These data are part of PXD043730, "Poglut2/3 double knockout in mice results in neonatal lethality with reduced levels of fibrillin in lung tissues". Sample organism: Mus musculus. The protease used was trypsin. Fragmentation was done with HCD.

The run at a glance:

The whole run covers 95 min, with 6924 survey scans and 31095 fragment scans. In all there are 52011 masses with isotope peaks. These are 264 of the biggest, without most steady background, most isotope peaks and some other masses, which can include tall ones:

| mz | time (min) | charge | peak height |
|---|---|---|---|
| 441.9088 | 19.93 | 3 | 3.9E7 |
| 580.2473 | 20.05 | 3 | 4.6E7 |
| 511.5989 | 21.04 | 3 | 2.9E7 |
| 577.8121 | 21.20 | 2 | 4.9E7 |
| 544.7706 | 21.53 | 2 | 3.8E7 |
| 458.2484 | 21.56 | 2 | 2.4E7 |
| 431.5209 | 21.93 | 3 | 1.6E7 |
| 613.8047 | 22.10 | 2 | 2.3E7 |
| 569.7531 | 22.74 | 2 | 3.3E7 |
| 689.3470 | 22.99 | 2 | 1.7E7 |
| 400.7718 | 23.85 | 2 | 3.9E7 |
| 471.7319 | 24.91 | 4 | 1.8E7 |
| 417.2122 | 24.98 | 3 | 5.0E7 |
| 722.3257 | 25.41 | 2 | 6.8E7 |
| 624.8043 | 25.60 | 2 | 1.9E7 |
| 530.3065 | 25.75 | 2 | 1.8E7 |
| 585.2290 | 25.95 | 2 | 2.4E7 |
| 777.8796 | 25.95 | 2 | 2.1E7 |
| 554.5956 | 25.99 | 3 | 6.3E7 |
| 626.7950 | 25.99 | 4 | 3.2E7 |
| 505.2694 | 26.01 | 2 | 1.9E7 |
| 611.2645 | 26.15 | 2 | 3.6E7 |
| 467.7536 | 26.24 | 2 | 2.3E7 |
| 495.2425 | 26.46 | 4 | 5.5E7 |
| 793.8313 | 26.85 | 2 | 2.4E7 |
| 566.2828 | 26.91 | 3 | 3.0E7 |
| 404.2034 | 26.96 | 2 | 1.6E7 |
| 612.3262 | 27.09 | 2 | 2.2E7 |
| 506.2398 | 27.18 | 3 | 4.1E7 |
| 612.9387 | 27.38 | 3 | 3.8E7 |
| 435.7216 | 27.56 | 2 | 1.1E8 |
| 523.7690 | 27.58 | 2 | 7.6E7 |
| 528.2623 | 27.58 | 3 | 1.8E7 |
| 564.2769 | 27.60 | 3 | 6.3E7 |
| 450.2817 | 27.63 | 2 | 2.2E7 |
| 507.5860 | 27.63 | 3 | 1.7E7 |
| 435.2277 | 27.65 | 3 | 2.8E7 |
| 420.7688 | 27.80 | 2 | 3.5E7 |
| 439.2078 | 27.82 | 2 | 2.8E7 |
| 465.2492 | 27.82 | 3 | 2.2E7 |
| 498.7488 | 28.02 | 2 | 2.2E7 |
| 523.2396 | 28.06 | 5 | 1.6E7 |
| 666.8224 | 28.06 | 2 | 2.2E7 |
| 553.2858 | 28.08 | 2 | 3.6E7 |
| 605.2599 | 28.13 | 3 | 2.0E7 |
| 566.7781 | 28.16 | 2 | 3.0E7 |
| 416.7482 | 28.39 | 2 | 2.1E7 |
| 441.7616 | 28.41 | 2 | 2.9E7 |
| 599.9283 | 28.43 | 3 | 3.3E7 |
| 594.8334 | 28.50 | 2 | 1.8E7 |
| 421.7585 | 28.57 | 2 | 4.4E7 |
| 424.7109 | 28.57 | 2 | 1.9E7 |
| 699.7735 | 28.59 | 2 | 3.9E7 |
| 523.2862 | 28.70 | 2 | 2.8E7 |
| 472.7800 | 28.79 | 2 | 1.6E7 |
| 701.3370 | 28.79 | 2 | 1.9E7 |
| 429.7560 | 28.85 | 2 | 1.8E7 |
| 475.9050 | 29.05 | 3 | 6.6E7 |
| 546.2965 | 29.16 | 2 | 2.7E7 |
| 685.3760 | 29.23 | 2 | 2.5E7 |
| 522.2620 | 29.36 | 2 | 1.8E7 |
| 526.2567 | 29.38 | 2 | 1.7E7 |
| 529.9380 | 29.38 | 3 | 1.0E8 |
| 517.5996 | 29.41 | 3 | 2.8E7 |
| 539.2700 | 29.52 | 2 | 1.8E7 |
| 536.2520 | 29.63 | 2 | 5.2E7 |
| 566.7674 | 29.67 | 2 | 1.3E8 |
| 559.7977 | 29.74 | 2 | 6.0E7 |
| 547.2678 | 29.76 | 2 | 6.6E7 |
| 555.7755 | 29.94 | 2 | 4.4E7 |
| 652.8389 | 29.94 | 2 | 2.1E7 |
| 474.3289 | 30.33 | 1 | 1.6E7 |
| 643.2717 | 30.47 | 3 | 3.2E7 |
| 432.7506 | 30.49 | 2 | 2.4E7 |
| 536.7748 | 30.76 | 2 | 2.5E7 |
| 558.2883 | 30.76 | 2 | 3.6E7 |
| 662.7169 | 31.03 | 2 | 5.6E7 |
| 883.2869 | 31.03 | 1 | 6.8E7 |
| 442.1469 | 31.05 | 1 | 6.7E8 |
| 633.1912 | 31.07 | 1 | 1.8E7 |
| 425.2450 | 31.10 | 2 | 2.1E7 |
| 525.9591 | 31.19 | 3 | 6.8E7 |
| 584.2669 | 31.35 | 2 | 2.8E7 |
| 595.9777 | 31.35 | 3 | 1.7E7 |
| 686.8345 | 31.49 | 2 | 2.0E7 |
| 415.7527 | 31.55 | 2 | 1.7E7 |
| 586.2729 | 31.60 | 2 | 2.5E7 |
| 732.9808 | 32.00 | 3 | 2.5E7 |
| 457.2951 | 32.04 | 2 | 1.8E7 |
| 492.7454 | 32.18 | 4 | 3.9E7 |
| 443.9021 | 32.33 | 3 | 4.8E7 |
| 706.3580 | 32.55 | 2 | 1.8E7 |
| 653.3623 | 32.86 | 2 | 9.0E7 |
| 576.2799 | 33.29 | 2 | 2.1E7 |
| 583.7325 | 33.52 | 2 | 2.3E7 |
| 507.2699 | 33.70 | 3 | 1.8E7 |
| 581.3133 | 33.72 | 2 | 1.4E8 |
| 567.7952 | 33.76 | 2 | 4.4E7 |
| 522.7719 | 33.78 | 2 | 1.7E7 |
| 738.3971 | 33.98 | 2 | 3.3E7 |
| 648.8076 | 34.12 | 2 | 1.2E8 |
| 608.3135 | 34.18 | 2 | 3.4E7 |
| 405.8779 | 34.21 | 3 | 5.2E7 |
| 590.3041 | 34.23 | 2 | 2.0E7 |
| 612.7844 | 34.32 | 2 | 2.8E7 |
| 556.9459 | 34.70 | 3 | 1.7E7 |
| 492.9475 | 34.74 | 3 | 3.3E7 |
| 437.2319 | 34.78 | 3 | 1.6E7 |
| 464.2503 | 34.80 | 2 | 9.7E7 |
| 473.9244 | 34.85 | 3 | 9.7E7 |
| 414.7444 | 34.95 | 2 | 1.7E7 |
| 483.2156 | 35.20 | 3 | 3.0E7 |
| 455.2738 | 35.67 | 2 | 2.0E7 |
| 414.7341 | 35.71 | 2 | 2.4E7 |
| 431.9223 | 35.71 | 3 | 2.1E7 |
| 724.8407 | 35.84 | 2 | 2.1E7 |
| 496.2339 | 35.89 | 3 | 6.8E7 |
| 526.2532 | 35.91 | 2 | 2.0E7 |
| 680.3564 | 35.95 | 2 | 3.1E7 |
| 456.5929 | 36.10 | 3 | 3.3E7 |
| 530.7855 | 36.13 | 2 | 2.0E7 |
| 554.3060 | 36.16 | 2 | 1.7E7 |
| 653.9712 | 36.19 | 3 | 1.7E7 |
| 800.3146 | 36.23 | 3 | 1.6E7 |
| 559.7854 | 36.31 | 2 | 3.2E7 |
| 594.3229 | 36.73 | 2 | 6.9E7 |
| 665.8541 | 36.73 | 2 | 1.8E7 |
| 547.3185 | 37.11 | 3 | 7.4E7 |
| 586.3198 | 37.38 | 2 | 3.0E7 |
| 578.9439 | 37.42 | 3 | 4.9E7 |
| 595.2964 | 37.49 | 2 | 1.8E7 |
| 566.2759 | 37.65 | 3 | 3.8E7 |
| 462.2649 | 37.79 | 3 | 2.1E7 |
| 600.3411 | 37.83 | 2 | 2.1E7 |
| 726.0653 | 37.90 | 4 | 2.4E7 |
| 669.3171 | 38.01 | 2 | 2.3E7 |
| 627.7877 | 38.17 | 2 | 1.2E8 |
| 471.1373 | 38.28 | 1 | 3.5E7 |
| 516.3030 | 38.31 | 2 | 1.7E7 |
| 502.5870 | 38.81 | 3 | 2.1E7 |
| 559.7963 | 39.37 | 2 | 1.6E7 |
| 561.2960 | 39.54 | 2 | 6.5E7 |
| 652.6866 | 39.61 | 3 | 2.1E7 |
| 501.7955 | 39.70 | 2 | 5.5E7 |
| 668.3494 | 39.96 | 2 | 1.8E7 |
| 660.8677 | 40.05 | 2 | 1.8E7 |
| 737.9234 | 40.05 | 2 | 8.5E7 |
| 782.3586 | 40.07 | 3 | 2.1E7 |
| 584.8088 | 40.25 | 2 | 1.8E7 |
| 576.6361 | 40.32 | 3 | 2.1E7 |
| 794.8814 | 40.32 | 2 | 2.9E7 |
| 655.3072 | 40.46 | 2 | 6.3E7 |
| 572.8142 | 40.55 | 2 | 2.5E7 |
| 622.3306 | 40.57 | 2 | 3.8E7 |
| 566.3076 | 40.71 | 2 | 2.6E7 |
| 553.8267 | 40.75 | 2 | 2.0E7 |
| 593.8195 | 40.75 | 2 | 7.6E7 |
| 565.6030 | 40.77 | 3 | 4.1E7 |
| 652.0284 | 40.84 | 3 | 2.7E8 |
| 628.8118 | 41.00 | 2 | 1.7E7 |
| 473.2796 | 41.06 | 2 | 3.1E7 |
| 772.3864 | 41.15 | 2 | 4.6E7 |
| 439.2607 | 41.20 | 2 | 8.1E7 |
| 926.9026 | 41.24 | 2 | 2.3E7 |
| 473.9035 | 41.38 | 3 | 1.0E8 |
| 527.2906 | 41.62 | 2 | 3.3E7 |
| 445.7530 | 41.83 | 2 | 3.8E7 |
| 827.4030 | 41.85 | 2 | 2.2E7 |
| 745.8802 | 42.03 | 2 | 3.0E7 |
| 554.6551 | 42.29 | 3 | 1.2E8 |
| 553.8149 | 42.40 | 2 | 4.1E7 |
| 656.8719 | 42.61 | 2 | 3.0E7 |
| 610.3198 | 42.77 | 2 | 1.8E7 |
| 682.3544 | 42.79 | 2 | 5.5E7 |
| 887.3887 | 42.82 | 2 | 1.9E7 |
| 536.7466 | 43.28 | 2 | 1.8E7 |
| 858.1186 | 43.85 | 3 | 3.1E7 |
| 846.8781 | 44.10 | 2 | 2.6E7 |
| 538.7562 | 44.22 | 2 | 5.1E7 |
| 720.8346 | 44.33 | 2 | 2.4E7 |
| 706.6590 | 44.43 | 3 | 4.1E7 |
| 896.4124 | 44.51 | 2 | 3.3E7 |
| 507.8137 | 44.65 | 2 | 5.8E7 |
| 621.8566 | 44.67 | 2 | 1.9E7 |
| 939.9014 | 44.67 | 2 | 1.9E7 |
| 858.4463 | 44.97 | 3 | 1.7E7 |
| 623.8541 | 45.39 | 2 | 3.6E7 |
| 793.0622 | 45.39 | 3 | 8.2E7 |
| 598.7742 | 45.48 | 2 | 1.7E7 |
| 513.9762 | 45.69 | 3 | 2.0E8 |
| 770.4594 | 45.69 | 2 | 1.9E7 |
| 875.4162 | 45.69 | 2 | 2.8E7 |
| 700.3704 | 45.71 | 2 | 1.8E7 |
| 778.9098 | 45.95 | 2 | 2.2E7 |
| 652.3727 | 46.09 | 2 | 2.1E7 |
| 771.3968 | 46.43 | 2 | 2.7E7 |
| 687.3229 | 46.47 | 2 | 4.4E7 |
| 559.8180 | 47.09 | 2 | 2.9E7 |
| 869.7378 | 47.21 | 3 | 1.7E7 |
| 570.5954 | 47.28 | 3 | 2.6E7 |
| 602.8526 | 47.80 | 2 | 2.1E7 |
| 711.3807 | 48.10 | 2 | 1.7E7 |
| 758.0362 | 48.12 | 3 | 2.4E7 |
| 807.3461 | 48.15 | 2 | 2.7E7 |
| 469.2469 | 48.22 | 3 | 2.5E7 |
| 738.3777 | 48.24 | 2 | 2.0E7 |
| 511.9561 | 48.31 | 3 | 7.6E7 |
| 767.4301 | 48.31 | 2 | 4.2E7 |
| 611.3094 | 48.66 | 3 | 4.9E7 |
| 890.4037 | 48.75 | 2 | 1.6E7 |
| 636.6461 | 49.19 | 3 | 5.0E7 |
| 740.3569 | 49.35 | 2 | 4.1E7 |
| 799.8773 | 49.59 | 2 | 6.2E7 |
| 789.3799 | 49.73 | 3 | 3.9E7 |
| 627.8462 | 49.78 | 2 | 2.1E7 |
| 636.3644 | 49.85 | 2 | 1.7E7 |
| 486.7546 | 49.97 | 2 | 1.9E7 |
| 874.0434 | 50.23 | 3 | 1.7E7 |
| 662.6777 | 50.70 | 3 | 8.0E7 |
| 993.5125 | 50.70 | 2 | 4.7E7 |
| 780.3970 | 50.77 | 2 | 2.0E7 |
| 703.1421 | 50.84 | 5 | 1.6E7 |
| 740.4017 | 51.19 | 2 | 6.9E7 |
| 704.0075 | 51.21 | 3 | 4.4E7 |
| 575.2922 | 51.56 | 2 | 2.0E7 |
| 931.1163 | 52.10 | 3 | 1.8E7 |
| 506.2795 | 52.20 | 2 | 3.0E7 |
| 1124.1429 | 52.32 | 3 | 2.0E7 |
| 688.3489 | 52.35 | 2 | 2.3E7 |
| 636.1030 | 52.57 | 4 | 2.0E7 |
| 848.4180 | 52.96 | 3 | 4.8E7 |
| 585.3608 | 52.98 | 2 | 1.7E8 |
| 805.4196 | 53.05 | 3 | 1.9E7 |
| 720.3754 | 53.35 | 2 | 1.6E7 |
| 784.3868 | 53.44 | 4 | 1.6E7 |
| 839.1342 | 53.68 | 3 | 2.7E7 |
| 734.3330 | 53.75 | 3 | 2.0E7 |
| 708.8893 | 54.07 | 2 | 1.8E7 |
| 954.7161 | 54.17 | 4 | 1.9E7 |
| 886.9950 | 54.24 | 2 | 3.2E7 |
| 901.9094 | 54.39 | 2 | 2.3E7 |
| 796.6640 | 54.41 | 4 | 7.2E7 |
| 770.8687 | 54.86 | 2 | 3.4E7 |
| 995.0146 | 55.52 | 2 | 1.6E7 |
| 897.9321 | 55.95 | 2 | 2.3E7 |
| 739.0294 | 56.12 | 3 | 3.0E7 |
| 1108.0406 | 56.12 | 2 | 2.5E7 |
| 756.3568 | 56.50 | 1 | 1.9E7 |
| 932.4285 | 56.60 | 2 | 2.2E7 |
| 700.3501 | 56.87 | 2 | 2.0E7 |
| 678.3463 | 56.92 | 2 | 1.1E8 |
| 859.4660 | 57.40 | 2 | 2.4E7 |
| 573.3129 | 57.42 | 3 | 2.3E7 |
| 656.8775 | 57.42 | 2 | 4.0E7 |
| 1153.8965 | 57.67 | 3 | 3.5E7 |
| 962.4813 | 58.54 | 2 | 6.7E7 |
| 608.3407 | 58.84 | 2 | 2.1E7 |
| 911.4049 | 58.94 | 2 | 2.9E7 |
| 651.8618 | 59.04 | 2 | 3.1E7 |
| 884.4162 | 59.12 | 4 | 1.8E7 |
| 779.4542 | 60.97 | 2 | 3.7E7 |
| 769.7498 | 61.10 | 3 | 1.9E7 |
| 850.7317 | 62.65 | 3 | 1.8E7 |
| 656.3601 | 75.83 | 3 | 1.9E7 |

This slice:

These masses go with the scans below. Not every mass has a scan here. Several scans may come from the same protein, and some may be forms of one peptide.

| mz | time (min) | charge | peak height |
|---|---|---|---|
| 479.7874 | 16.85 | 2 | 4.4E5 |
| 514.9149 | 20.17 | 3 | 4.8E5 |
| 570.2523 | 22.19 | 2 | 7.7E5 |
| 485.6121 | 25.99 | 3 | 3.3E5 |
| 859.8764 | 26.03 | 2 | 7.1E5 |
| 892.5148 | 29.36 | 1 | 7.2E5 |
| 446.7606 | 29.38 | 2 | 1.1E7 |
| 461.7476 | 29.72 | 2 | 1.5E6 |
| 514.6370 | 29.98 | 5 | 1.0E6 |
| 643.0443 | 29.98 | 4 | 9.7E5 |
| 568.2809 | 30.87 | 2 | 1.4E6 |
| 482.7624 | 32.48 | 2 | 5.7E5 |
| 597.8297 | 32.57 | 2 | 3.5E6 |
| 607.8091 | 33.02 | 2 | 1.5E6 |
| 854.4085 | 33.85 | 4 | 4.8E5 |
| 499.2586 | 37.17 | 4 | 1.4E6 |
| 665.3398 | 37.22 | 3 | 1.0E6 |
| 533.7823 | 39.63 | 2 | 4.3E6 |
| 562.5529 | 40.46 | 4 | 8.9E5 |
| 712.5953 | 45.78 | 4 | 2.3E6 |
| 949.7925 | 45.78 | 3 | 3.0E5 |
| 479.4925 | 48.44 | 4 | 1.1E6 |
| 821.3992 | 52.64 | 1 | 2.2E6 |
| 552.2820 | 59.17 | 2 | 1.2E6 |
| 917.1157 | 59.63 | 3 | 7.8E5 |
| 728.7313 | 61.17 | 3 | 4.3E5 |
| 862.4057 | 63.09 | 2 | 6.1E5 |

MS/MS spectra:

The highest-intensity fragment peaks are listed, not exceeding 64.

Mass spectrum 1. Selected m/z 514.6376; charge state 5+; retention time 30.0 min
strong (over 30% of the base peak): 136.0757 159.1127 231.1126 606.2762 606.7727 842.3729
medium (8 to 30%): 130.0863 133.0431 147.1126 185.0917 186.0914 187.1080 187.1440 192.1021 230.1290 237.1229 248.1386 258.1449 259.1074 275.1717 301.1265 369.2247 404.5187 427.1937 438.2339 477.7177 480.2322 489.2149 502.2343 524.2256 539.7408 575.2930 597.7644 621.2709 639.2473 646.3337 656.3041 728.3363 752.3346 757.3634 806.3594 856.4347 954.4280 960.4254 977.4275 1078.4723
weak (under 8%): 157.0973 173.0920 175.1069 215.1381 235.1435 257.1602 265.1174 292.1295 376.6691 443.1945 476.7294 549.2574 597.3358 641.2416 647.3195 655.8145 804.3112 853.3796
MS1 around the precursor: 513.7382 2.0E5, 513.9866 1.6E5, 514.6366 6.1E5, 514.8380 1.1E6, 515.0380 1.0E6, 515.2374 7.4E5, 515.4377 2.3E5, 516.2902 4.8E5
Interpreted peaks:
y1 +K	147.1126
y2 +Q	275.1717
y3 +Y	438.2339
y4 +H	575.2930
y5 +A	646.3337
y6 +C(+57.02)	806.3594
y8 +GN	977.4275
y8 2+	489.2149
y9 +T	1078.4723
y9 2+	539.7408
y10 2+ +Y	621.2709
y1-NH3	130.0863
y2-H2O	257.1602
y2-NH3	258.1449
b2-NH3	259.1074
b8-H2O 2+	480.2322
b9-NH3 2+	549.2574
b10-H2O 2+	606.2762
b10-NH3 2+	606.7727
b11-H2O 2+	655.8145
b11-NH3 2+	656.3041
a2	248.1386
int TL-CO	187.1440
int TL	215.1381
int YT-CO	237.1229
int YT	265.1174
int YQ	292.1295
int HY	301.1265
Imm-C(cam)	133.0431
Imm-Y	136.0757
Plausible peptides:
1. QFTTLDRDHDVYTGNC(+57.02)AHYQK (prob. 0.90)

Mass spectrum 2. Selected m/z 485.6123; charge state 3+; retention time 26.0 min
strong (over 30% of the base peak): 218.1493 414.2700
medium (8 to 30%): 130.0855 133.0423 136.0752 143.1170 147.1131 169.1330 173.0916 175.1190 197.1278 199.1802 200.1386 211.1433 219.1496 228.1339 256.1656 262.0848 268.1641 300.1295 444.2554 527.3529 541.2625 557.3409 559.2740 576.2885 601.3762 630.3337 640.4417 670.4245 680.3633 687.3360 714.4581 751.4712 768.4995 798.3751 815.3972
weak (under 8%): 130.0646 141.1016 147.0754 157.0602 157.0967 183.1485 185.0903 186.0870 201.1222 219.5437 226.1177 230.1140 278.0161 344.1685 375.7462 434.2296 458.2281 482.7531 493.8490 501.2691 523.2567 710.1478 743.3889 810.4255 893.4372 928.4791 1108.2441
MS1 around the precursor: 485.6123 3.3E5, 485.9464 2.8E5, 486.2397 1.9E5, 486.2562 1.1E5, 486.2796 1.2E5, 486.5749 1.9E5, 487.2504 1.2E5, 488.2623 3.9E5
Interpreted peaks:
y1 +K	147.1131
y2 +A	218.1493
y4 +PV	414.2700
y5 +I	527.3529
y6 +I	640.4417
y7 +Q	768.4995
b2 +AK	200.1386
b4 +EE	458.2281
b5 +T	559.2740
b6 +Q	687.3360
b6 2+	344.1685
b7 +Q	815.3972
b8 +I	928.4791
y1-NH3	130.0855
y2-NH3	201.1222
y7-NH3	751.4712
b5-H2O	541.2625
b7-NH3	798.3751
int PV-CO	169.1330
int IP-CO	183.1485
int PV	197.1278
int IP	211.1433
int TQ	230.1140
int PVA	268.1641
Plausible peptides:
1. AKEETQQIIPVAK (prob. 0.99)

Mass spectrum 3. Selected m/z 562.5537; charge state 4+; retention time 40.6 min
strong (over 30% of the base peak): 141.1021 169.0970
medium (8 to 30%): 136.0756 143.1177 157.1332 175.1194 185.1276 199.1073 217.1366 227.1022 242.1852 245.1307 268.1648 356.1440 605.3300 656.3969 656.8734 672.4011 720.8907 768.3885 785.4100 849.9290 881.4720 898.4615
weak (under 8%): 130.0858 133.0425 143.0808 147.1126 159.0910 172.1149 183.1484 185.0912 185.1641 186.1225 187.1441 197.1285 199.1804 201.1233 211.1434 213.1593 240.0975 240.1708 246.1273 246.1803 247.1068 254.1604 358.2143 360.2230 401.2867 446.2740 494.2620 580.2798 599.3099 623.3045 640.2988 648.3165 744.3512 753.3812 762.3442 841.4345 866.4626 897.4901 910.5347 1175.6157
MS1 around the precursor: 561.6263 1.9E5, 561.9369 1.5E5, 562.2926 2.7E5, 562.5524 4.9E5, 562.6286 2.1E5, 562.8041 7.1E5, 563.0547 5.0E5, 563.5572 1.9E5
Interpreted peaks:
y1 +R	175.1194
y3 +IL	401.2867
y7	910.5347
y12 2+	720.8907
y13 2+ +E	785.4100
y14 2+ +E	849.9290
y15 2+ +P	898.4615
y15 3+	599.3099
b2 +LA	185.1276
y14-NH3 2+	841.4345
a2	157.1332
Plausible peptides:
1. LAPAVPEEESSARPQFHILR (prob. 0.90)

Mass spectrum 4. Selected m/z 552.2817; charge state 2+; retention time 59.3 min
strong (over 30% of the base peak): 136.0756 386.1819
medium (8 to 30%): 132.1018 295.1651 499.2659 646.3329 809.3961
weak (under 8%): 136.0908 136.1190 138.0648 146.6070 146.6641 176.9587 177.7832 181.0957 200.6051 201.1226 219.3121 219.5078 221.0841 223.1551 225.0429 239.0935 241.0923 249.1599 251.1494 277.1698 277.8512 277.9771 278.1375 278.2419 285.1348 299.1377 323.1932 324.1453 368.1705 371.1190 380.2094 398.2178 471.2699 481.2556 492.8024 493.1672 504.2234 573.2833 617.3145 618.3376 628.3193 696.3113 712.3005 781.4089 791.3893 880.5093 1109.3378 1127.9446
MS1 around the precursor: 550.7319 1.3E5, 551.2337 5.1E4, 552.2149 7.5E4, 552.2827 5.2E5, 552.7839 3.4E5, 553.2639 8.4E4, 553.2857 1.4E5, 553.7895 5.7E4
Interpreted peaks:
y1 +L	132.1018
y2 +Y	295.1651
b3 +TFH	386.1819
b4 +I	499.2659
b5 +F	646.3329
b6 +Y	809.3961
b3-H2O	368.1705
b4-H2O	481.2556
b5-H2O	628.3193
b6-H2O	791.3893
a4	471.2699
a5	618.3376
int HI-CO	223.1551
int HI	251.1494
int FH	285.1348
int FHI	398.2178
Imm-Y	136.0756
Plausible peptides:
1. TFHIFYYL (prob. 0.99)

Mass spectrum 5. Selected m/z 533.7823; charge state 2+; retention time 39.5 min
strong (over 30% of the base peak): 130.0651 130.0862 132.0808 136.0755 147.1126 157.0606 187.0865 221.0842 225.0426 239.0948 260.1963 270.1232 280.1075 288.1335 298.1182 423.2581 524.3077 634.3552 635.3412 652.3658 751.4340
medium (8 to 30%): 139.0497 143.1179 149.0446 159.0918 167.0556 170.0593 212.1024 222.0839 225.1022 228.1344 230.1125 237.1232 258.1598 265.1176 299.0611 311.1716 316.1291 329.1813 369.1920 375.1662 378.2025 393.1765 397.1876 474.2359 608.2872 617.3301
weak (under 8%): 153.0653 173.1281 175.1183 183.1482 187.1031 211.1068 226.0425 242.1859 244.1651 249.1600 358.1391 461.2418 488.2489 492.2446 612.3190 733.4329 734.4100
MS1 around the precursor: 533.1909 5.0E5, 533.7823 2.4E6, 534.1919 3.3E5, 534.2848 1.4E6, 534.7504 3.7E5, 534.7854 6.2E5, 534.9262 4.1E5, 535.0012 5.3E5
Interpreted peaks:
y1 +K	147.1126
y2 +I	260.1963
y3 +Y	423.2581
y4 +T	524.3077
y5 +Q	652.3658
y6 +V	751.4340
b2 +EW	316.1291
y1-NH3	130.0862
y2-H2O	242.1859
y5-H2O	634.3552
y5-NH3	635.3412
y6-NH3	734.4100
b2-H2O	298.1182
b3-H2O	397.1876
a2	288.1335
int QT-H2O	212.1024
int VQ	228.1344
int QT	230.1125
int TY-CO	237.1232
int TY	265.1176
int VQT-H2O	311.1716
int VQT	329.1813
int QTY-H2O	375.1662
int TYI	378.2025
int QTY	393.1765
int VQTY	492.2446
Imm-Y	136.0755
Imm-W	159.0918
Plausible peptides:
1. EWVQTYIK (prob. 0.99)

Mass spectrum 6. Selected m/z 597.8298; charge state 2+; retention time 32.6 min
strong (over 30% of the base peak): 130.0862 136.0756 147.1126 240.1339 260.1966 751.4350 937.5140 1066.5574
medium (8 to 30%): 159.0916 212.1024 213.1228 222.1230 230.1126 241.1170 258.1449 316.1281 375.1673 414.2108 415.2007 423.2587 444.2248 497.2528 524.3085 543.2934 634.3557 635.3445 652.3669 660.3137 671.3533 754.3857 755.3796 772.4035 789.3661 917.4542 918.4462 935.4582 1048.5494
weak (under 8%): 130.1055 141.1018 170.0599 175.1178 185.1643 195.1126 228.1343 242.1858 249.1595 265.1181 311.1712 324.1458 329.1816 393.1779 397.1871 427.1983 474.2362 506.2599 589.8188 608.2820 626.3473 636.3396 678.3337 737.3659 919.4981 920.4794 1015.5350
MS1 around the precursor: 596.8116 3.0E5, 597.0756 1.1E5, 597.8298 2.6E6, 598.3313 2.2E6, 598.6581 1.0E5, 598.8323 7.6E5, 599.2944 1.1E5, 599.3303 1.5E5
Relative to scan 5, the neutral mass is about 128.10 Da heavier. The peaks in common include that scan's y1, y2, y3, y4, y5 and y6. Shifted by that mass: that scan's b2 to 444.2248 (b3 here).
Interpreted peaks:
y1 +K	147.1126
y2 +I	260.1966
y3 +Y	423.2587
y4 +T	524.3085
y5 +Q	652.3669
y6 +V	751.4350
y7 +W	937.5140
y8 +E	1066.5574
b2 +KE	258.1449
b3 +W	444.2248
b4 +V	543.2934
b5 +Q	671.3533
b6 +T	772.4035
b7 +Y	935.4582
b8 +I	1048.5494
y1-NH3	130.0862
y2-H2O	242.1858
y5-H2O	634.3557
y5-NH3	635.3445
y7-H2O	919.4981
y7-NH3	920.4794
b2-H2O	240.1339
b2-NH3	241.1170
b3-NH3	427.1983
b6-H2O	754.3857
b6-NH3	755.3796
b7-H2O	917.4542
int QT-H2O	212.1024
int VQ	228.1343
int QT	230.1126
int TY	265.1181
int VQT-H2O	311.1712
int EW	316.1281
int VQT	329.1816
int QTY-H2O	375.1673
int QTY	393.1779
int EWV-H2O	397.1871
int WVQ	414.2108
int EWV	415.2007
int QTYI	506.2599
Imm-Y	136.0756
Imm-W	159.0916
Plausible peptides:
1. KEWVQTYIK (prob. 0.99)

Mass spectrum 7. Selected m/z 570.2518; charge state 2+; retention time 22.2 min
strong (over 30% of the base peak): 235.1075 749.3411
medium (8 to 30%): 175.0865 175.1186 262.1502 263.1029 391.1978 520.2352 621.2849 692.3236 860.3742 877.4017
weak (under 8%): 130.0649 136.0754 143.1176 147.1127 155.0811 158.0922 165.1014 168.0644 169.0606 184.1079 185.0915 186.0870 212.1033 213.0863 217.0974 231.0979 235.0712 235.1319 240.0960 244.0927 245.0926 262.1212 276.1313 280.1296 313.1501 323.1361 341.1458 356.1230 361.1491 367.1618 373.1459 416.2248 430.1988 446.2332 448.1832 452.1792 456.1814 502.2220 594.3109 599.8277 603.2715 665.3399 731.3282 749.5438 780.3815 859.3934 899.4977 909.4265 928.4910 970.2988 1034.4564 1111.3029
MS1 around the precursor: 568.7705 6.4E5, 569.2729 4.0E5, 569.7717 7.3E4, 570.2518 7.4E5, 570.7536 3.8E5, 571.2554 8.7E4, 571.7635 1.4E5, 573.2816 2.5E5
Interpreted peaks:
y1 +R	175.1186
y2 +S	262.1502
y3 +E	391.1978
y4 +E	520.2352
y5 +T	621.2849
y6 +A	692.3236
y7 +G	749.3411
y8 +Q	877.4017
b2 +DF	263.1029
b4 +QG	448.1832
y1-NH3	158.0922
y4-H2O	502.2220
y5-H2O	603.2715
y7-H2O	731.3282
y8-H2O	859.3934
y8-NH3	860.3742
y8-H2O 2+	430.1988
b2-H2O	245.0926
b3-H2O	373.1459
a2	235.1075
int QG	186.0870
int TE-H2O	213.0863
int TE	231.0979
Plausible peptides:
1. DFQGATEESR (prob. 0.99)

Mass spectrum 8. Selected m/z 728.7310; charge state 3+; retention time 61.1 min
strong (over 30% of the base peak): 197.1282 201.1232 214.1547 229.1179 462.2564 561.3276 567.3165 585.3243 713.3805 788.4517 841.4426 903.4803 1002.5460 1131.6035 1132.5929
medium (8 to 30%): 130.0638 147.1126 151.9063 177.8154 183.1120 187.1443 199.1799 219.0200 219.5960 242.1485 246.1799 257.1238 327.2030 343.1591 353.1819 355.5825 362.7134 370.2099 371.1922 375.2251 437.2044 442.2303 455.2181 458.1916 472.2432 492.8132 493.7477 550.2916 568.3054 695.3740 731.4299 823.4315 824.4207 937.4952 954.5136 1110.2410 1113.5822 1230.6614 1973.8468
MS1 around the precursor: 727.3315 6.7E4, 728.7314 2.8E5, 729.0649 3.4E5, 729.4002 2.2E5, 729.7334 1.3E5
Interpreted peaks:
y1 +K	147.1126
y2 +V	246.1799
y3 +E	375.2251
y4 +S	462.2564
y5 +V	561.3276
y7 +GI	731.4299
y8 +G	788.4517
y9 +D	903.4803
y10 +V	1002.5460
y11 +E	1131.6035
y12 +V	1230.6614
b2 +QI	242.1485
b3 +E	371.1922
b4 +T	472.2432
b5 +L	585.3243
b6 +Q	713.3805
b7 +Q	841.4426
b8 +L	954.5136
y11-H2O	1113.5822
b3-H2O	353.1819
b4-NH3	455.2181
b5-H2O	567.3165
b5-NH3	568.3054
b6-H2O	695.3740
b7-H2O	823.4315
b7-NH3	824.4207
b8-NH3	937.4952
a2	214.1547
int VE-CO	201.1232
int VE	229.1179
int QQ	257.1238
int GGIV	327.2030
int DGGI	343.1591
int LQQ	370.2099
Plausible peptides:
1. QIETLQQLVEVDGGIVSEVK (prob. 0.99)

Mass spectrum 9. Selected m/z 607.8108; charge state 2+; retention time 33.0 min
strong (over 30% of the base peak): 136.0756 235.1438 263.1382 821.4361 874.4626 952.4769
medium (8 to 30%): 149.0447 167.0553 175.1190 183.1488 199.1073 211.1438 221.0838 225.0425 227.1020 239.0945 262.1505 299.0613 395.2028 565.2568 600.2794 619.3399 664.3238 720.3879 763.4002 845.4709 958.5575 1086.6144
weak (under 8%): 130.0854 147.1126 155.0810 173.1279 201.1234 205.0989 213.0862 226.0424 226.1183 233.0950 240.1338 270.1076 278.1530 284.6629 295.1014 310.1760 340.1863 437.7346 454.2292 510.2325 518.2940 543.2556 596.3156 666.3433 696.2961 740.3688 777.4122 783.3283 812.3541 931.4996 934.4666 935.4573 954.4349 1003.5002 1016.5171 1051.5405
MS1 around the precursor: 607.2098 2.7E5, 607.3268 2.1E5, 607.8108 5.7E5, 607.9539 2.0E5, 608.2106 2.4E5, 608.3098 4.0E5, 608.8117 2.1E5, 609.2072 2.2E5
Interpreted peaks:
y1 +R	175.1190
y4 +TLE	518.2940
y5 +T	619.3399
y5 2+	310.1760
y6 +T	720.3879
y7 +T	821.4361
y8 +M	952.4769
y9 +V	1051.5405
b2 +YV	263.1382
y8-H2O	934.4666
y8-NH3	935.4573
a2	235.1438
int MT-CO	205.0989
int MT	233.0950
Imm-Y	136.0756
Plausible peptides:
1. YVMTTTTLER (prob. 0.99)
Probable second peptide in the scan: LPEPIVSTDSR (2+), giving b2 211.1438, y2 262.1505, b3 340.1863, y5 565.2568, y6 664.3238, y7 777.4122, y8 874.4626, y9 1003.5002

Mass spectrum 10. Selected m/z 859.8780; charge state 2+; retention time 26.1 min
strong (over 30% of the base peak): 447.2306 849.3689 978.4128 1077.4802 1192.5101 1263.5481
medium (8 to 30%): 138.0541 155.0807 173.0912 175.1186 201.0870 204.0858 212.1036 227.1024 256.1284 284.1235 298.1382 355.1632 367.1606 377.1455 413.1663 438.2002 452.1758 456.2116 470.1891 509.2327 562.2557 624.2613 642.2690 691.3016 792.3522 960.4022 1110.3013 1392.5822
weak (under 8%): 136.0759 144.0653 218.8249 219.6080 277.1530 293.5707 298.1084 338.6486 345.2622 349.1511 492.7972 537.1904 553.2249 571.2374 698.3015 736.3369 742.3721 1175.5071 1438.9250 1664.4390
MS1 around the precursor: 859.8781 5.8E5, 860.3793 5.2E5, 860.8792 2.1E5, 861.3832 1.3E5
Interpreted peaks:
y1 +R	175.1186
y4 +GSQ	447.2306
y5 +D	562.2557
y6 +E	691.3016
y7 +T	792.3522
y8 +G	849.3689
y9 +E	978.4128
y10 +V	1077.4802
y11 +D	1192.5101
y12 +A	1263.5481
y13 +E	1392.5822
b2 +AT	173.0912
b5 +GPE	456.2116
b7 +AD	642.2690
y9-H2O	960.4022
b2-H2O	155.0807
b3-H2O	212.1036
b5-H2O	438.2002
b6-H2O	509.2327
b7-H2O	624.2613
int EA	201.0870
int PE	227.1024
int TGP	256.1284
int GPE	284.1235
int PEA	298.1382
int GPEA	355.1632
int PEAD	413.1663
Plausible peptides:
1. ATGPEADVEGTEDGSQR (prob. 0.99)

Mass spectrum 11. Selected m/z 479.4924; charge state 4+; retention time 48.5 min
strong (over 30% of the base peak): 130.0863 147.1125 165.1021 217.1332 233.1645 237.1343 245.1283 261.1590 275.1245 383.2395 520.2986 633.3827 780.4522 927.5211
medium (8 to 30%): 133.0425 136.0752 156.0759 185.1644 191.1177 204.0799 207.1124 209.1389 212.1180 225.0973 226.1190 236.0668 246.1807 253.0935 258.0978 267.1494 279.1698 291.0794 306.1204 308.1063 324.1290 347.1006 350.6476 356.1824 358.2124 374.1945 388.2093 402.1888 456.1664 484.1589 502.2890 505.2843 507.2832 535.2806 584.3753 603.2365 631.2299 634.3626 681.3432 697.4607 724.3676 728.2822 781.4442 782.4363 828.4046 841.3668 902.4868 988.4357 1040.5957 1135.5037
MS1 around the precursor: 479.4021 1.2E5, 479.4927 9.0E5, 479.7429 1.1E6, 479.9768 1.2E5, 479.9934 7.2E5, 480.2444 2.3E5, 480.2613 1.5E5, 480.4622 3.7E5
Interpreted peaks:
y1 +K	147.1125
y2 +V	246.1807
y3 +H	383.2395
y4 +H	520.2986
y5 +I	633.3827
y6 +F	780.4522
y7 +F	927.5211
y8 +L	1040.5957
b2 +FC(+57.02)	308.1063
b5 +ADH	631.2299
b6 +P	728.2822
b8 +FL	988.4357
b9 +F	1135.5037
y1-NH3	130.0863
y4-H2O	502.2890
a5	603.2365
int ADH	324.1290
int C(+57.02)AD	347.1006
int PFL	358.2124
int HHV	374.1945
int IHH	388.2093
int C(+57.02)ADH	484.1589
int PFLF	505.2843
int FIHH	535.2806
Imm-C(cam)	133.0425
Plausible peptides:
1. FC(+57.02)ADHPFLFFIHHVK (prob. 0.99)

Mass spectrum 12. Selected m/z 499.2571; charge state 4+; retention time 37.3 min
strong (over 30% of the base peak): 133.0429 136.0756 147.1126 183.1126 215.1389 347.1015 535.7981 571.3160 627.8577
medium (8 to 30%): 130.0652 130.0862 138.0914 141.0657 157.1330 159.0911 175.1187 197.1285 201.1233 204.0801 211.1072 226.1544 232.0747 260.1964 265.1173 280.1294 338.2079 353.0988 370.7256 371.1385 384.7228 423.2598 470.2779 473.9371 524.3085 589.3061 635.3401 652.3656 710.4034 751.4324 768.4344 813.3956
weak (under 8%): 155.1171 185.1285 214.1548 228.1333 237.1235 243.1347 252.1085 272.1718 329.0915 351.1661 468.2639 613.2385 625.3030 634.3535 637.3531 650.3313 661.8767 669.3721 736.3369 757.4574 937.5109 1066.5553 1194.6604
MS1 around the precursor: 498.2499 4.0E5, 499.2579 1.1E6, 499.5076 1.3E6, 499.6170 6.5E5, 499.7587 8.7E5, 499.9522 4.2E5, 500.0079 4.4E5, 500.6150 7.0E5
Against scan 6, the neutral mass is about 799.35 Da heavier. Shared peaks include scan 6's y1, y2, y3, y4, y5, y6, y7 and y8.
Interpreted peaks:
y1 +K	147.1126
y2 +I	260.1964
y3 +Y	423.2598
y4 +T	524.3085
y5 +Q	652.3656
y6 +V	751.4324
y7 +W	937.5109
y8 +E	1066.5553
y9 +K	1194.6604
y10 2+ +K	661.8767
y11 2+ +P	710.4034
y11 3+	473.9371
y14 3+ +C(+57.02)AD	589.3061
y1-NH3	130.0862
y5-H2O	634.3535
y5-NH3	635.3401
b2-H2O	211.1072
b3-H2O	371.1385
a2	201.1233
int C(+57.02)AD	347.1015
int PKKEW	669.3721
int PKKEWV	768.4344
Imm-C(cam)	133.0429
Imm-Y	136.0756
Imm-W	159.0911
Plausible peptides:
1. EVC(+57.02)ADPKKEWVQTYIK (prob. 0.99)

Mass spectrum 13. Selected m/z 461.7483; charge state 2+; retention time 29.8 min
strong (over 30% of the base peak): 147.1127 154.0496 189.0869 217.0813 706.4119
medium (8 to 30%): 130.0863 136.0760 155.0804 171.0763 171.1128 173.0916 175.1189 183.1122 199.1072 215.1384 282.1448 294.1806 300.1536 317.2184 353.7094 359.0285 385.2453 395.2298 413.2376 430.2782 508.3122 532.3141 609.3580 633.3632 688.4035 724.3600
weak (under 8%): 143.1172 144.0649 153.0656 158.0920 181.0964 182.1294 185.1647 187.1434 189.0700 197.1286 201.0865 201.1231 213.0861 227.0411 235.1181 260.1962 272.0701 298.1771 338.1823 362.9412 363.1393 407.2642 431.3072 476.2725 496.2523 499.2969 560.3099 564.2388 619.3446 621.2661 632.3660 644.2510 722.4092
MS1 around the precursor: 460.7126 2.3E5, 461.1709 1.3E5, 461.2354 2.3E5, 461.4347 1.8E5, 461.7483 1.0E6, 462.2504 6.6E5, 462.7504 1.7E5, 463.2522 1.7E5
Interpreted peaks:
y1 +K	147.1127
y2 +F	294.1806
y3 +L	407.2642
y4 +T	508.3122
y5 +T	609.3580
y6 +P	706.4119
y6 2+	353.7094
b2 +SE	217.0813
y1-NH3	130.0863
y6-H2O	688.4035
a2	189.0869
int PT-CO	171.1128
int PT-H2O	181.0964
int TL-CO	187.1434
int TL-H2O	197.1286
int PT	199.1072
int TL	215.1384
int PTT-H2O	282.1448
int PTT	300.1536
int PTTL	413.2376
int PTTLF	560.3099
Plausible peptides:
1. SEPTTLFK (prob. 0.99)

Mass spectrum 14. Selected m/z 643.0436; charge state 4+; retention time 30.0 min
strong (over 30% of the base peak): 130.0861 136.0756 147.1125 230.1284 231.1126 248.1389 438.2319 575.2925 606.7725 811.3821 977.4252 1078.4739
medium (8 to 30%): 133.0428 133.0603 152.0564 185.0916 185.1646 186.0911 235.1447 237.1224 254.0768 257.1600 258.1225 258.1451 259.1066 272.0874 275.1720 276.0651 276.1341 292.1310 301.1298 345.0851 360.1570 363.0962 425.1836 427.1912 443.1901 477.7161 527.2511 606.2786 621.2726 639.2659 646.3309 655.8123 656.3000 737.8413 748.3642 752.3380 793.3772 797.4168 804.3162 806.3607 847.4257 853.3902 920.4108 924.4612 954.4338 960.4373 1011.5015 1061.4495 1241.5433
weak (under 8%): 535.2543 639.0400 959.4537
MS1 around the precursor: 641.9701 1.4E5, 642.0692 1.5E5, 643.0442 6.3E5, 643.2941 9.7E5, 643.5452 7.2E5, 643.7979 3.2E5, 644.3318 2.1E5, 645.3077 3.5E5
Same neutral mass as scan 1, in a different charge state and at about the same time. Recurring here: that scan's y2, y3, y4, y5, y6, y8, y9 and y10 2+.
Interpreted peaks:
y1 +K	147.1125
y2 +Q	275.1720
y3 +Y	438.2319
y4 +H	575.2925
y5 +A	646.3309
y6 +C(+57.02)	806.3607
y7 +N	920.4108
y8 +G	977.4252
y9 +T	1078.4739
y10 +Y	1241.5433
y10 2+	621.2726
b2 +QF	276.1341
y1-NH3	130.0861
y2-H2O	257.1600
y2-NH3	258.1451
y9-NH3	1061.4495
b2-H2O	258.1225
b2-NH3	259.1066
b8-H2O	959.4537
b8-NH3	960.4373
b10-H2O 2+	606.2786
b10-NH3 2+	606.7725
b11-H2O 2+	655.8123
b11-NH3 2+	656.3000
a2	248.1389
int YQ	292.1310
int HY	301.1298
Imm-C(cam)	133.0428
Imm-Y	136.0756
Plausible peptides:
1. QFTTLDRDHDVYTGNC(+57.02)AHYQK (prob. 0.99)

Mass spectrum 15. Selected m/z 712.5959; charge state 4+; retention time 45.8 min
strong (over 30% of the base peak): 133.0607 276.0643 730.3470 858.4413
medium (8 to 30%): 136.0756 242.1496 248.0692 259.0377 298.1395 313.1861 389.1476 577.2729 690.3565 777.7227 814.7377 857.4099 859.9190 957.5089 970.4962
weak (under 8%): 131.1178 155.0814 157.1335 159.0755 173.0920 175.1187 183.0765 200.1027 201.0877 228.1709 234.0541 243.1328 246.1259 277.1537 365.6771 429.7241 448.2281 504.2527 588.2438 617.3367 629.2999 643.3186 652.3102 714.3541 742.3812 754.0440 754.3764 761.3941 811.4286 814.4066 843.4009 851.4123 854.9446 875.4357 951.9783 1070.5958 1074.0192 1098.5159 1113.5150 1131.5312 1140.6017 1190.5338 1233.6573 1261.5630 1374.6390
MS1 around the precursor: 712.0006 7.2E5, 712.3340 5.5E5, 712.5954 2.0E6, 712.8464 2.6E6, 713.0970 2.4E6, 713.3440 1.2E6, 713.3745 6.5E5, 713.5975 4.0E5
Interpreted peaks:
y1 +R	175.1187
y4 +NTN	504.2527
y6 +PE	730.3470
y6 2+	365.6771
y7 +K	858.4413
y7 2+	429.7241
y8 +V	957.5089
y9 +L	1070.5958
y10 +Y	1233.6573
y10 2+	617.3367
y14 2+	811.4286
y15 2+ +S	854.9446
y17 2+ +GH	951.9783
y19 2+ +ED	1074.0192
y20 3+ +L	754.0440
y21 3+ +A	777.7227
b2 +DC(+57.02)	276.0643
b3 +L	389.1476
b5 +QA	588.2438
a2	248.0692
int QA	200.1027
int VK	228.1709
int LQ	242.1496
int LE	243.1328
int IY	277.1537
int LQA	313.1861
Imm-Y	136.0756
y20 3+ isotope	754.3764
Plausible peptides:
1. DC(+57.02)LQALEDGHSTSSIYLVKPENTNR (prob. 0.99)

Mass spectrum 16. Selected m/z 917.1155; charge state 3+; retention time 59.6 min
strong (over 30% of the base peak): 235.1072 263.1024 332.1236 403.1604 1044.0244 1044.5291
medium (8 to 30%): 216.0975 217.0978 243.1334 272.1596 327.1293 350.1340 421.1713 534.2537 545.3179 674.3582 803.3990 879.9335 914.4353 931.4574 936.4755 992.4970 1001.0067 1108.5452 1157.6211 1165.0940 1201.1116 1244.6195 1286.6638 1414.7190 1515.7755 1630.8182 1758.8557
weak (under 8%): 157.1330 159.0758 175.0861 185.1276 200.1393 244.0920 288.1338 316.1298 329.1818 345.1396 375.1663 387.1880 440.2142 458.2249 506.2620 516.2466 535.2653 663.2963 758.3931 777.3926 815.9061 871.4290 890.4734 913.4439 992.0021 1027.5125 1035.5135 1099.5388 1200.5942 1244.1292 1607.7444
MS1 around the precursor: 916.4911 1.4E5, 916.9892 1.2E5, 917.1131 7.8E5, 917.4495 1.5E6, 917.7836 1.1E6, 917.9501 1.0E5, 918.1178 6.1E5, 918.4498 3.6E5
Interpreted peaks:
y4	545.3179
y5 +E	674.3582
y6 +E	803.3990
y7 +Q	931.4574
y8 +L	1044.5291
y9 +L	1157.6211
y10 +E	1286.6638
y11 +Q	1414.7190
y12 +T	1515.7755
y12 2+	758.3931
y13 +D	1630.8182
y13 2+	815.9061
y14 +Q	1758.8557
y14 2+	879.9335
y15 2+ +L	936.4755
y17 2+ +SQ	1044.0244
y18 2+ +E	1108.5452
y19 2+ +L	1165.0940
y20 2+ +A	1200.5942
y21 2+ +S	1244.1292
b2 +DF	263.1024
b3 +S	350.1340
b4 +A	421.1713
b5 +L	534.2537
b6 +E	663.2963
y7-H2O	913.4439
y7-NH3	914.4353
y8-NH3	1027.5125
y14-NH3 2+	871.4290
y16-NH3 2+	992.0021
y17-NH3 2+	1035.5135
y18-H2O 2+	1099.5388
b3-H2O	332.1236
b4-H2O	403.1604
b5-H2O	516.2466
a2	235.1072
a5	506.2620
int AL-CO	157.1330
int SA	159.0758
int AL	185.1276
int SQ	216.0975
int LE	243.1334
int QD	244.0920
int SAL	272.1596
int ESQ-H2O	327.1293
int SQL	329.1818
int ESQ	345.1396
int LESQ	458.2249
y16-NH3 2+ isotope	992.4970
Plausible peptides:
1. DFSALESQLQDTQELLQEENRQK (prob. 0.99)

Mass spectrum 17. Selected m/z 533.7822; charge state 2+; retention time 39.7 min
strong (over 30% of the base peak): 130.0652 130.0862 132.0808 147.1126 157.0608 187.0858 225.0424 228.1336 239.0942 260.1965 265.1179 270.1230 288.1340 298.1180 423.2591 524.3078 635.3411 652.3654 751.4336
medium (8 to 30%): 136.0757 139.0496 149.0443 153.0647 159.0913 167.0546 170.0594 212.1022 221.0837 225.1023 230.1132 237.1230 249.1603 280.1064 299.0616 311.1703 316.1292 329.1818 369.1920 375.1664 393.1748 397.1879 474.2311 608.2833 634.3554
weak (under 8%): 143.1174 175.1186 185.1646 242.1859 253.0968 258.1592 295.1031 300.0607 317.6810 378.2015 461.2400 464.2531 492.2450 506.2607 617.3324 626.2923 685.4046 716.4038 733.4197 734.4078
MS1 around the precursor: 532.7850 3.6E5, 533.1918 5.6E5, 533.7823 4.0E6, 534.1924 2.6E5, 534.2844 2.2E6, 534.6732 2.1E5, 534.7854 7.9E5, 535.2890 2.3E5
The same precursor as scan 5 and at about the same time. Shared peaks include scan 5's b2, y1, y2, y3, y4, y5 and y6.
Interpreted peaks:
y1 +K	147.1126
y2 +I	260.1965
y3 +Y	423.2591
y4 +T	524.3078
y5 +Q	652.3654
y6 +V	751.4336
b2 +EW	316.1292
y1-NH3	130.0862
y2-H2O	242.1859
y5-H2O	634.3554
y5-NH3	635.3411
y5-H2O 2+	317.6810
y6-H2O	733.4197
y6-NH3	734.4078
b2-H2O	298.1180
b3-H2O	397.1879
b5-H2O	626.2923
a2	288.1340
int QT-H2O	212.1022
int VQ	228.1336
int QT	230.1132
int TY-CO	237.1230
int TY	265.1179
int VQT-H2O	311.1703
int VQT	329.1818
int QTY-H2O	375.1664
int TYI	378.2015
int QTY	393.1748
int VQTY	492.2450
int QTYI	506.2607
Imm-Y	136.0757
Imm-W	159.0913
Plausible peptides:
1. EWVQTYIK (prob. 0.99)

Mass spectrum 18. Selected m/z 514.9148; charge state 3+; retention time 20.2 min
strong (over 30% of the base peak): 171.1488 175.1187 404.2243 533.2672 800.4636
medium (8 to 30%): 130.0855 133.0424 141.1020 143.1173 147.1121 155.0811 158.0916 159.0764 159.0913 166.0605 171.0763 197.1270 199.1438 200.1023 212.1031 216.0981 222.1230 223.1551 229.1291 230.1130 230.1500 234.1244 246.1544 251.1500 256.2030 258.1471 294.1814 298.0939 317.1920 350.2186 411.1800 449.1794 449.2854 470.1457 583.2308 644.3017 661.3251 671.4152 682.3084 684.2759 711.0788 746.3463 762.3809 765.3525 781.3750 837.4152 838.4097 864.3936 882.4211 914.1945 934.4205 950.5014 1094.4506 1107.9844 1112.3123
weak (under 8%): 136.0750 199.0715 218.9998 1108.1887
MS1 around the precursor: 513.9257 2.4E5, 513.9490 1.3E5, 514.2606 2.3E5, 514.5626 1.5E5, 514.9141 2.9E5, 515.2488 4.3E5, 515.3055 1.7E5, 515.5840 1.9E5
Interpreted peaks:
y1 +R	175.1187
y2 +A	246.1544
y3 +A	317.1920
y4 +S	404.2243
y5 +E	533.2672
y6 +Q	661.3251
y9 +GDT	934.4205
y10 +C(+57.02)	1094.4506
b2 +VV	199.1438
b4 +LH	449.2854
y1-NH3	158.0916
y2-NH3	229.1291
y6-NH3	644.3017
b8-H2O	864.3936
a2	171.1488
int SA	159.0764
int TQ-H2O	212.1031
int LH-CO	223.1551
int TQ	230.1130
int LH	251.1500
int HC(+57.02)	298.0939
int VLH	350.2186
int LHC(+57.02)	411.1800
int HC(+57.02)GD	470.1457
Imm-C(cam)	133.0424
Plausible peptides:
1. VVLHC(+57.02)GDTQESAAR (prob. 0.99)

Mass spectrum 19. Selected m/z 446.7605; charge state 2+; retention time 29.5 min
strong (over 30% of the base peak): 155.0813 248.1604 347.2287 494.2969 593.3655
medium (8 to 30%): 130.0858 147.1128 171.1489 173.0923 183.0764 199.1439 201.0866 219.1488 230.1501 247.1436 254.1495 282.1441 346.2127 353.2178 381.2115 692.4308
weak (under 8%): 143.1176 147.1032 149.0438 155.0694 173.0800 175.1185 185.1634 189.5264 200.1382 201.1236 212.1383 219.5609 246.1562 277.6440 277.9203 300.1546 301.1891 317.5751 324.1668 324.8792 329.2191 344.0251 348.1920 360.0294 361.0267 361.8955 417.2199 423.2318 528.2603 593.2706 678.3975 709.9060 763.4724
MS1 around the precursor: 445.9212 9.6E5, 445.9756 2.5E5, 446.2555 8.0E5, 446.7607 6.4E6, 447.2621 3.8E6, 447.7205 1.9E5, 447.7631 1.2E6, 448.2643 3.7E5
Interpreted peaks:
y1 +K	147.1128
y2 +T	248.1604
y3 +V	347.2287
y4 +F	494.2969
y5 +V	593.3655
y6 +V	692.4308
y7 +A	763.4724
b2 +EA	201.0866
b3 +V	300.1546
y1-NH3	130.0858
y2-H2O	230.1501
y3-H2O	329.2191
b2-H2O	183.0764
b3-H2O	282.1441
b4-H2O	381.2115
a2	173.0923
int VV-CO	171.1489
int VV	199.1439
int VT	201.1236
int VF-CO	219.1488
int VF	247.1436
int VVF	346.2127
int FVT	348.1920
Plausible peptides:
1. EAVVFVTK (prob. 0.99)

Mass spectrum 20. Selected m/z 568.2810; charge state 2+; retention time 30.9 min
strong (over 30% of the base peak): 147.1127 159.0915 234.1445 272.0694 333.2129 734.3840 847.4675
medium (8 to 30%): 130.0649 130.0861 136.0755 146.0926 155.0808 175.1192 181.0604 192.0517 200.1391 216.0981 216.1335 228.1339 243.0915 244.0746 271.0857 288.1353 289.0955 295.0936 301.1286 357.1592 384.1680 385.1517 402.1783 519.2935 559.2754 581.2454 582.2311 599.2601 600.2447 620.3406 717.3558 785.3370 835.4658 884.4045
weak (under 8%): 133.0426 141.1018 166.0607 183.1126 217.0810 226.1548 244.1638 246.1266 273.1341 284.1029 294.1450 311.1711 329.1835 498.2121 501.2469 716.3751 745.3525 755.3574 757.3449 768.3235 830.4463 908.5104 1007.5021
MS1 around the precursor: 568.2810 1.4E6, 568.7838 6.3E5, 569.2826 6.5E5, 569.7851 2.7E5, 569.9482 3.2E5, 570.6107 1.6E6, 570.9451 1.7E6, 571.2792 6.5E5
Interpreted peaks:
y1 +K	147.1127
y2 +S	234.1445
y3 +V	333.2129
y4 +W	519.2935
y5 +T	620.3406
y6 +N	734.3840
y7 +I	847.4675
y8 +C(+57.02)	1007.5021
b2 +QC(+57.02)	289.0955
b3 +I	402.1783
y1-NH3	130.0861
y2-H2O	216.1335
y6-H2O	716.3751
y6-NH3	717.3558
y7-NH3	830.4463
b2-H2O	271.0857
b2-NH3	272.0694
b3-H2O	384.1680
b3-NH3	385.1517
b4-H2O	498.2121
b5-H2O	599.2601
b5-NH3	600.2447
b6-H2O	785.3370
b7-H2O	884.4045
p-H2O 2+	559.2754
int IN-CO	200.1391
int NT	216.0981
int IN	228.1339
int TW	288.1353
int INT-H2O	311.1711
int INT	329.1835
int NTWV	501.2469
Imm-C(cam)	133.0426
Imm-W	159.0915
Plausible peptides:
1. QC(+57.02)INTWVSK (prob. 0.99)

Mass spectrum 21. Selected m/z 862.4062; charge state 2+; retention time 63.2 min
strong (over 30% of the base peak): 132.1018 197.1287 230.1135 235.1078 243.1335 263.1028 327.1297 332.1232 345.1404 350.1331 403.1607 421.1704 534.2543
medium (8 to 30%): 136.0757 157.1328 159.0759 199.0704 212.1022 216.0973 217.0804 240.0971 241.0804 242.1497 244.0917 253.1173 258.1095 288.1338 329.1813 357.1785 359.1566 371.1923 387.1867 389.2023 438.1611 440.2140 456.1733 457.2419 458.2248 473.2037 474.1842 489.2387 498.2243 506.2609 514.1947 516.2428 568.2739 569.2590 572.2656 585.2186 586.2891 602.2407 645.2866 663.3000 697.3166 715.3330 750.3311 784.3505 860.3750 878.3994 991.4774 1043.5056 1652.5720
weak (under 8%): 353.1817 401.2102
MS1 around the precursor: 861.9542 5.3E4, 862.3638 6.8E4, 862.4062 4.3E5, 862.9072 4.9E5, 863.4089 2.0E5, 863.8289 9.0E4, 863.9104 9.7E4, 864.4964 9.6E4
Against scan 16, this peptide measures about 1025.53 Da lighter. The peaks in common include that scan's b2, b3, b4, b5 and b6. Shifted by that mass: scan 16's y11 to 389.2023 (y3 here).
Interpreted peaks:
y1 +L	132.1018
y3 +QE	389.2023
b2 +DF	263.1028
b3 +S	350.1331
b4 +A	421.1704
b5 +L	534.2543
b6 +E	663.3000
b7 +S	750.3311
b8 +Q	878.3994
b9 +L	991.4774
y2-H2O	243.1335
y3-H2O	371.1923
y6-H2O	715.3330
y9-H2O	1043.5056
b3-H2O	332.1232
b4-H2O	403.1607
b5-H2O	516.2428
b6-H2O	645.2866
b8-H2O	860.3750
a2	235.1078
a5	506.2609
int SA	159.0759
int ES-H2O	199.0704
int TQ-H2O	212.1022
int SQ	216.0973
int ES	217.0804
int TQ	230.1135
int QE-H2O	240.0971
int QL	242.1497
int QD	244.0917
int QE	258.1095
int ESQ-H2O	327.1297
int SQL	329.1813
int ESQ	345.1404
int LQD	357.1785
int TQE	359.1566
int SQLQ	457.2419
int LESQ	458.2248
int DTQE	474.1842
Plausible peptides:
1. DFSALESQLQDTQEL (prob. 0.99)

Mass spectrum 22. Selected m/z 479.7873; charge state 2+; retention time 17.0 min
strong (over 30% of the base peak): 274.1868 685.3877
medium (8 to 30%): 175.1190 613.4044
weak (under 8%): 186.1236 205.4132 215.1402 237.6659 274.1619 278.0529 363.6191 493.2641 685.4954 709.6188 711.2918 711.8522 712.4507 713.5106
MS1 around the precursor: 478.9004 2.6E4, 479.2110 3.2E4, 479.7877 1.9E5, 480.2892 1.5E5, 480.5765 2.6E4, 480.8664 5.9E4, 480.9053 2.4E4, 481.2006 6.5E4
Interpreted peaks:
y1 +R	175.1190
y2 +V	274.1868
b2 +GK	186.1236
b7	685.3877
int TL	215.1402
Plausible peptides:
1. GKTLGDLVR (prob. 0.65)

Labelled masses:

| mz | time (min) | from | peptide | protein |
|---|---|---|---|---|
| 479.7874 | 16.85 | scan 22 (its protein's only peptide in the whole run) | GKTLGDLVR (uncertain) | Mela, if the peptide is right (rests on one peptide) |
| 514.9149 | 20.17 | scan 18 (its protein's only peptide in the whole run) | VVLHC(+57.02)GDTQESAAR | Tsku (rests on one peptide) |
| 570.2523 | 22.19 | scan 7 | DFQGATEESR | Serpinb6 |
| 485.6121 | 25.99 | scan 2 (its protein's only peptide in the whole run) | AKEETQQIIPVAK | Gzmg (or a close relative) (rests on one peptide) |
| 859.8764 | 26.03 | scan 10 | ATGPEADVEGTEDGSQR | Angptl2 |
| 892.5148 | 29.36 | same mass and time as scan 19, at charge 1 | EAVVFVTK | Ccl2 |
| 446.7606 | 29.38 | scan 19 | EAVVFVTK | Ccl2 |
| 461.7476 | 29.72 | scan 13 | SEPTTLFK | Ccl2 |
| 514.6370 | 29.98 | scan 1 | QFTTLDRDHDVYTGNC(+57.02)AHYQK | Angptl2 |
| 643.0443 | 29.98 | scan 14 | QFTTLDRDHDVYTGNC(+57.02)AHYQK | Angptl2 |
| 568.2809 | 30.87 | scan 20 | QC(+57.02)INTWVSK | a variant or close relative of Serpinb6 |
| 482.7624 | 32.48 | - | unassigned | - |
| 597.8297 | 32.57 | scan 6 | KEWVQTYIK | Ccl2 |
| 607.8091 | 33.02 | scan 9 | YVMTTTTLER | Eif2s1 |
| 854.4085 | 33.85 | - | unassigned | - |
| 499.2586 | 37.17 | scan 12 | EVC(+57.02)ADPKKEWVQTYIK | Ccl2 |
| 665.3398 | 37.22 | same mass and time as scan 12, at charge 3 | EVC(+57.02)ADPKKEWVQTYIK | Ccl2 |
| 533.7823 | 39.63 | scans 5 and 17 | EWVQTYIK | Ccl2 |
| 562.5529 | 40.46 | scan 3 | LAPAVPEEESSARPQFHILR | Adamts1 |
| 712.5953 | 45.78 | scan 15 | DC(+57.02)LQALEDGHSTSSIYLVKPENTNR | Angptl2 |
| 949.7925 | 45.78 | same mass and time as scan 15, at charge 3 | DC(+57.02)LQALEDGHSTSSIYLVKPENTNR | Angptl2 |
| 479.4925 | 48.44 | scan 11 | FC(+57.02)ADHPFLFFIHHVK | Serpinb6 |
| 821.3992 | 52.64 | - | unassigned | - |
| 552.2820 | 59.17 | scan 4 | TFHIFYYL | Myh9 (or a close relative) |
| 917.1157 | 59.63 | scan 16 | DFSALESQLQDTQELLQEENRQK | Myh9 |
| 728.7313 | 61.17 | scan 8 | QIETLQQLVEVDGGIVSEVK | Angptl2 |
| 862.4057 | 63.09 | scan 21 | DFSALESQLQDTQEL | Myh9 |

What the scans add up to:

- Scans 1, 8, 10, 14 and 15: 4 peptides of Angiopoietin-related protein 2 (Angptl2, Q9R045). These scans cover residues 20-36, 102-121, 277-301 and 415-435 of its 493 residues.
- Scans 4, 16 and 21: 3 peptides of Myosin-9 (Myh9, Q8VDD5). These scans cover residues 273-280 and 1302-1324 of its 1960 residues. 1 of the peptides could also come from a close relative.
- Scans 5, 6, 12, 13, 17 and 19: 5 peptides of C-C motif chemokine 2 (Ccl2, P10148). These scans cover residues 62-69, 73-88 and 97-104 of its 148 residues.
- Scans 7, 11 and 20: 3 peptides of Serpin B6 (Serpinb6, Q60854) or of its close relatives.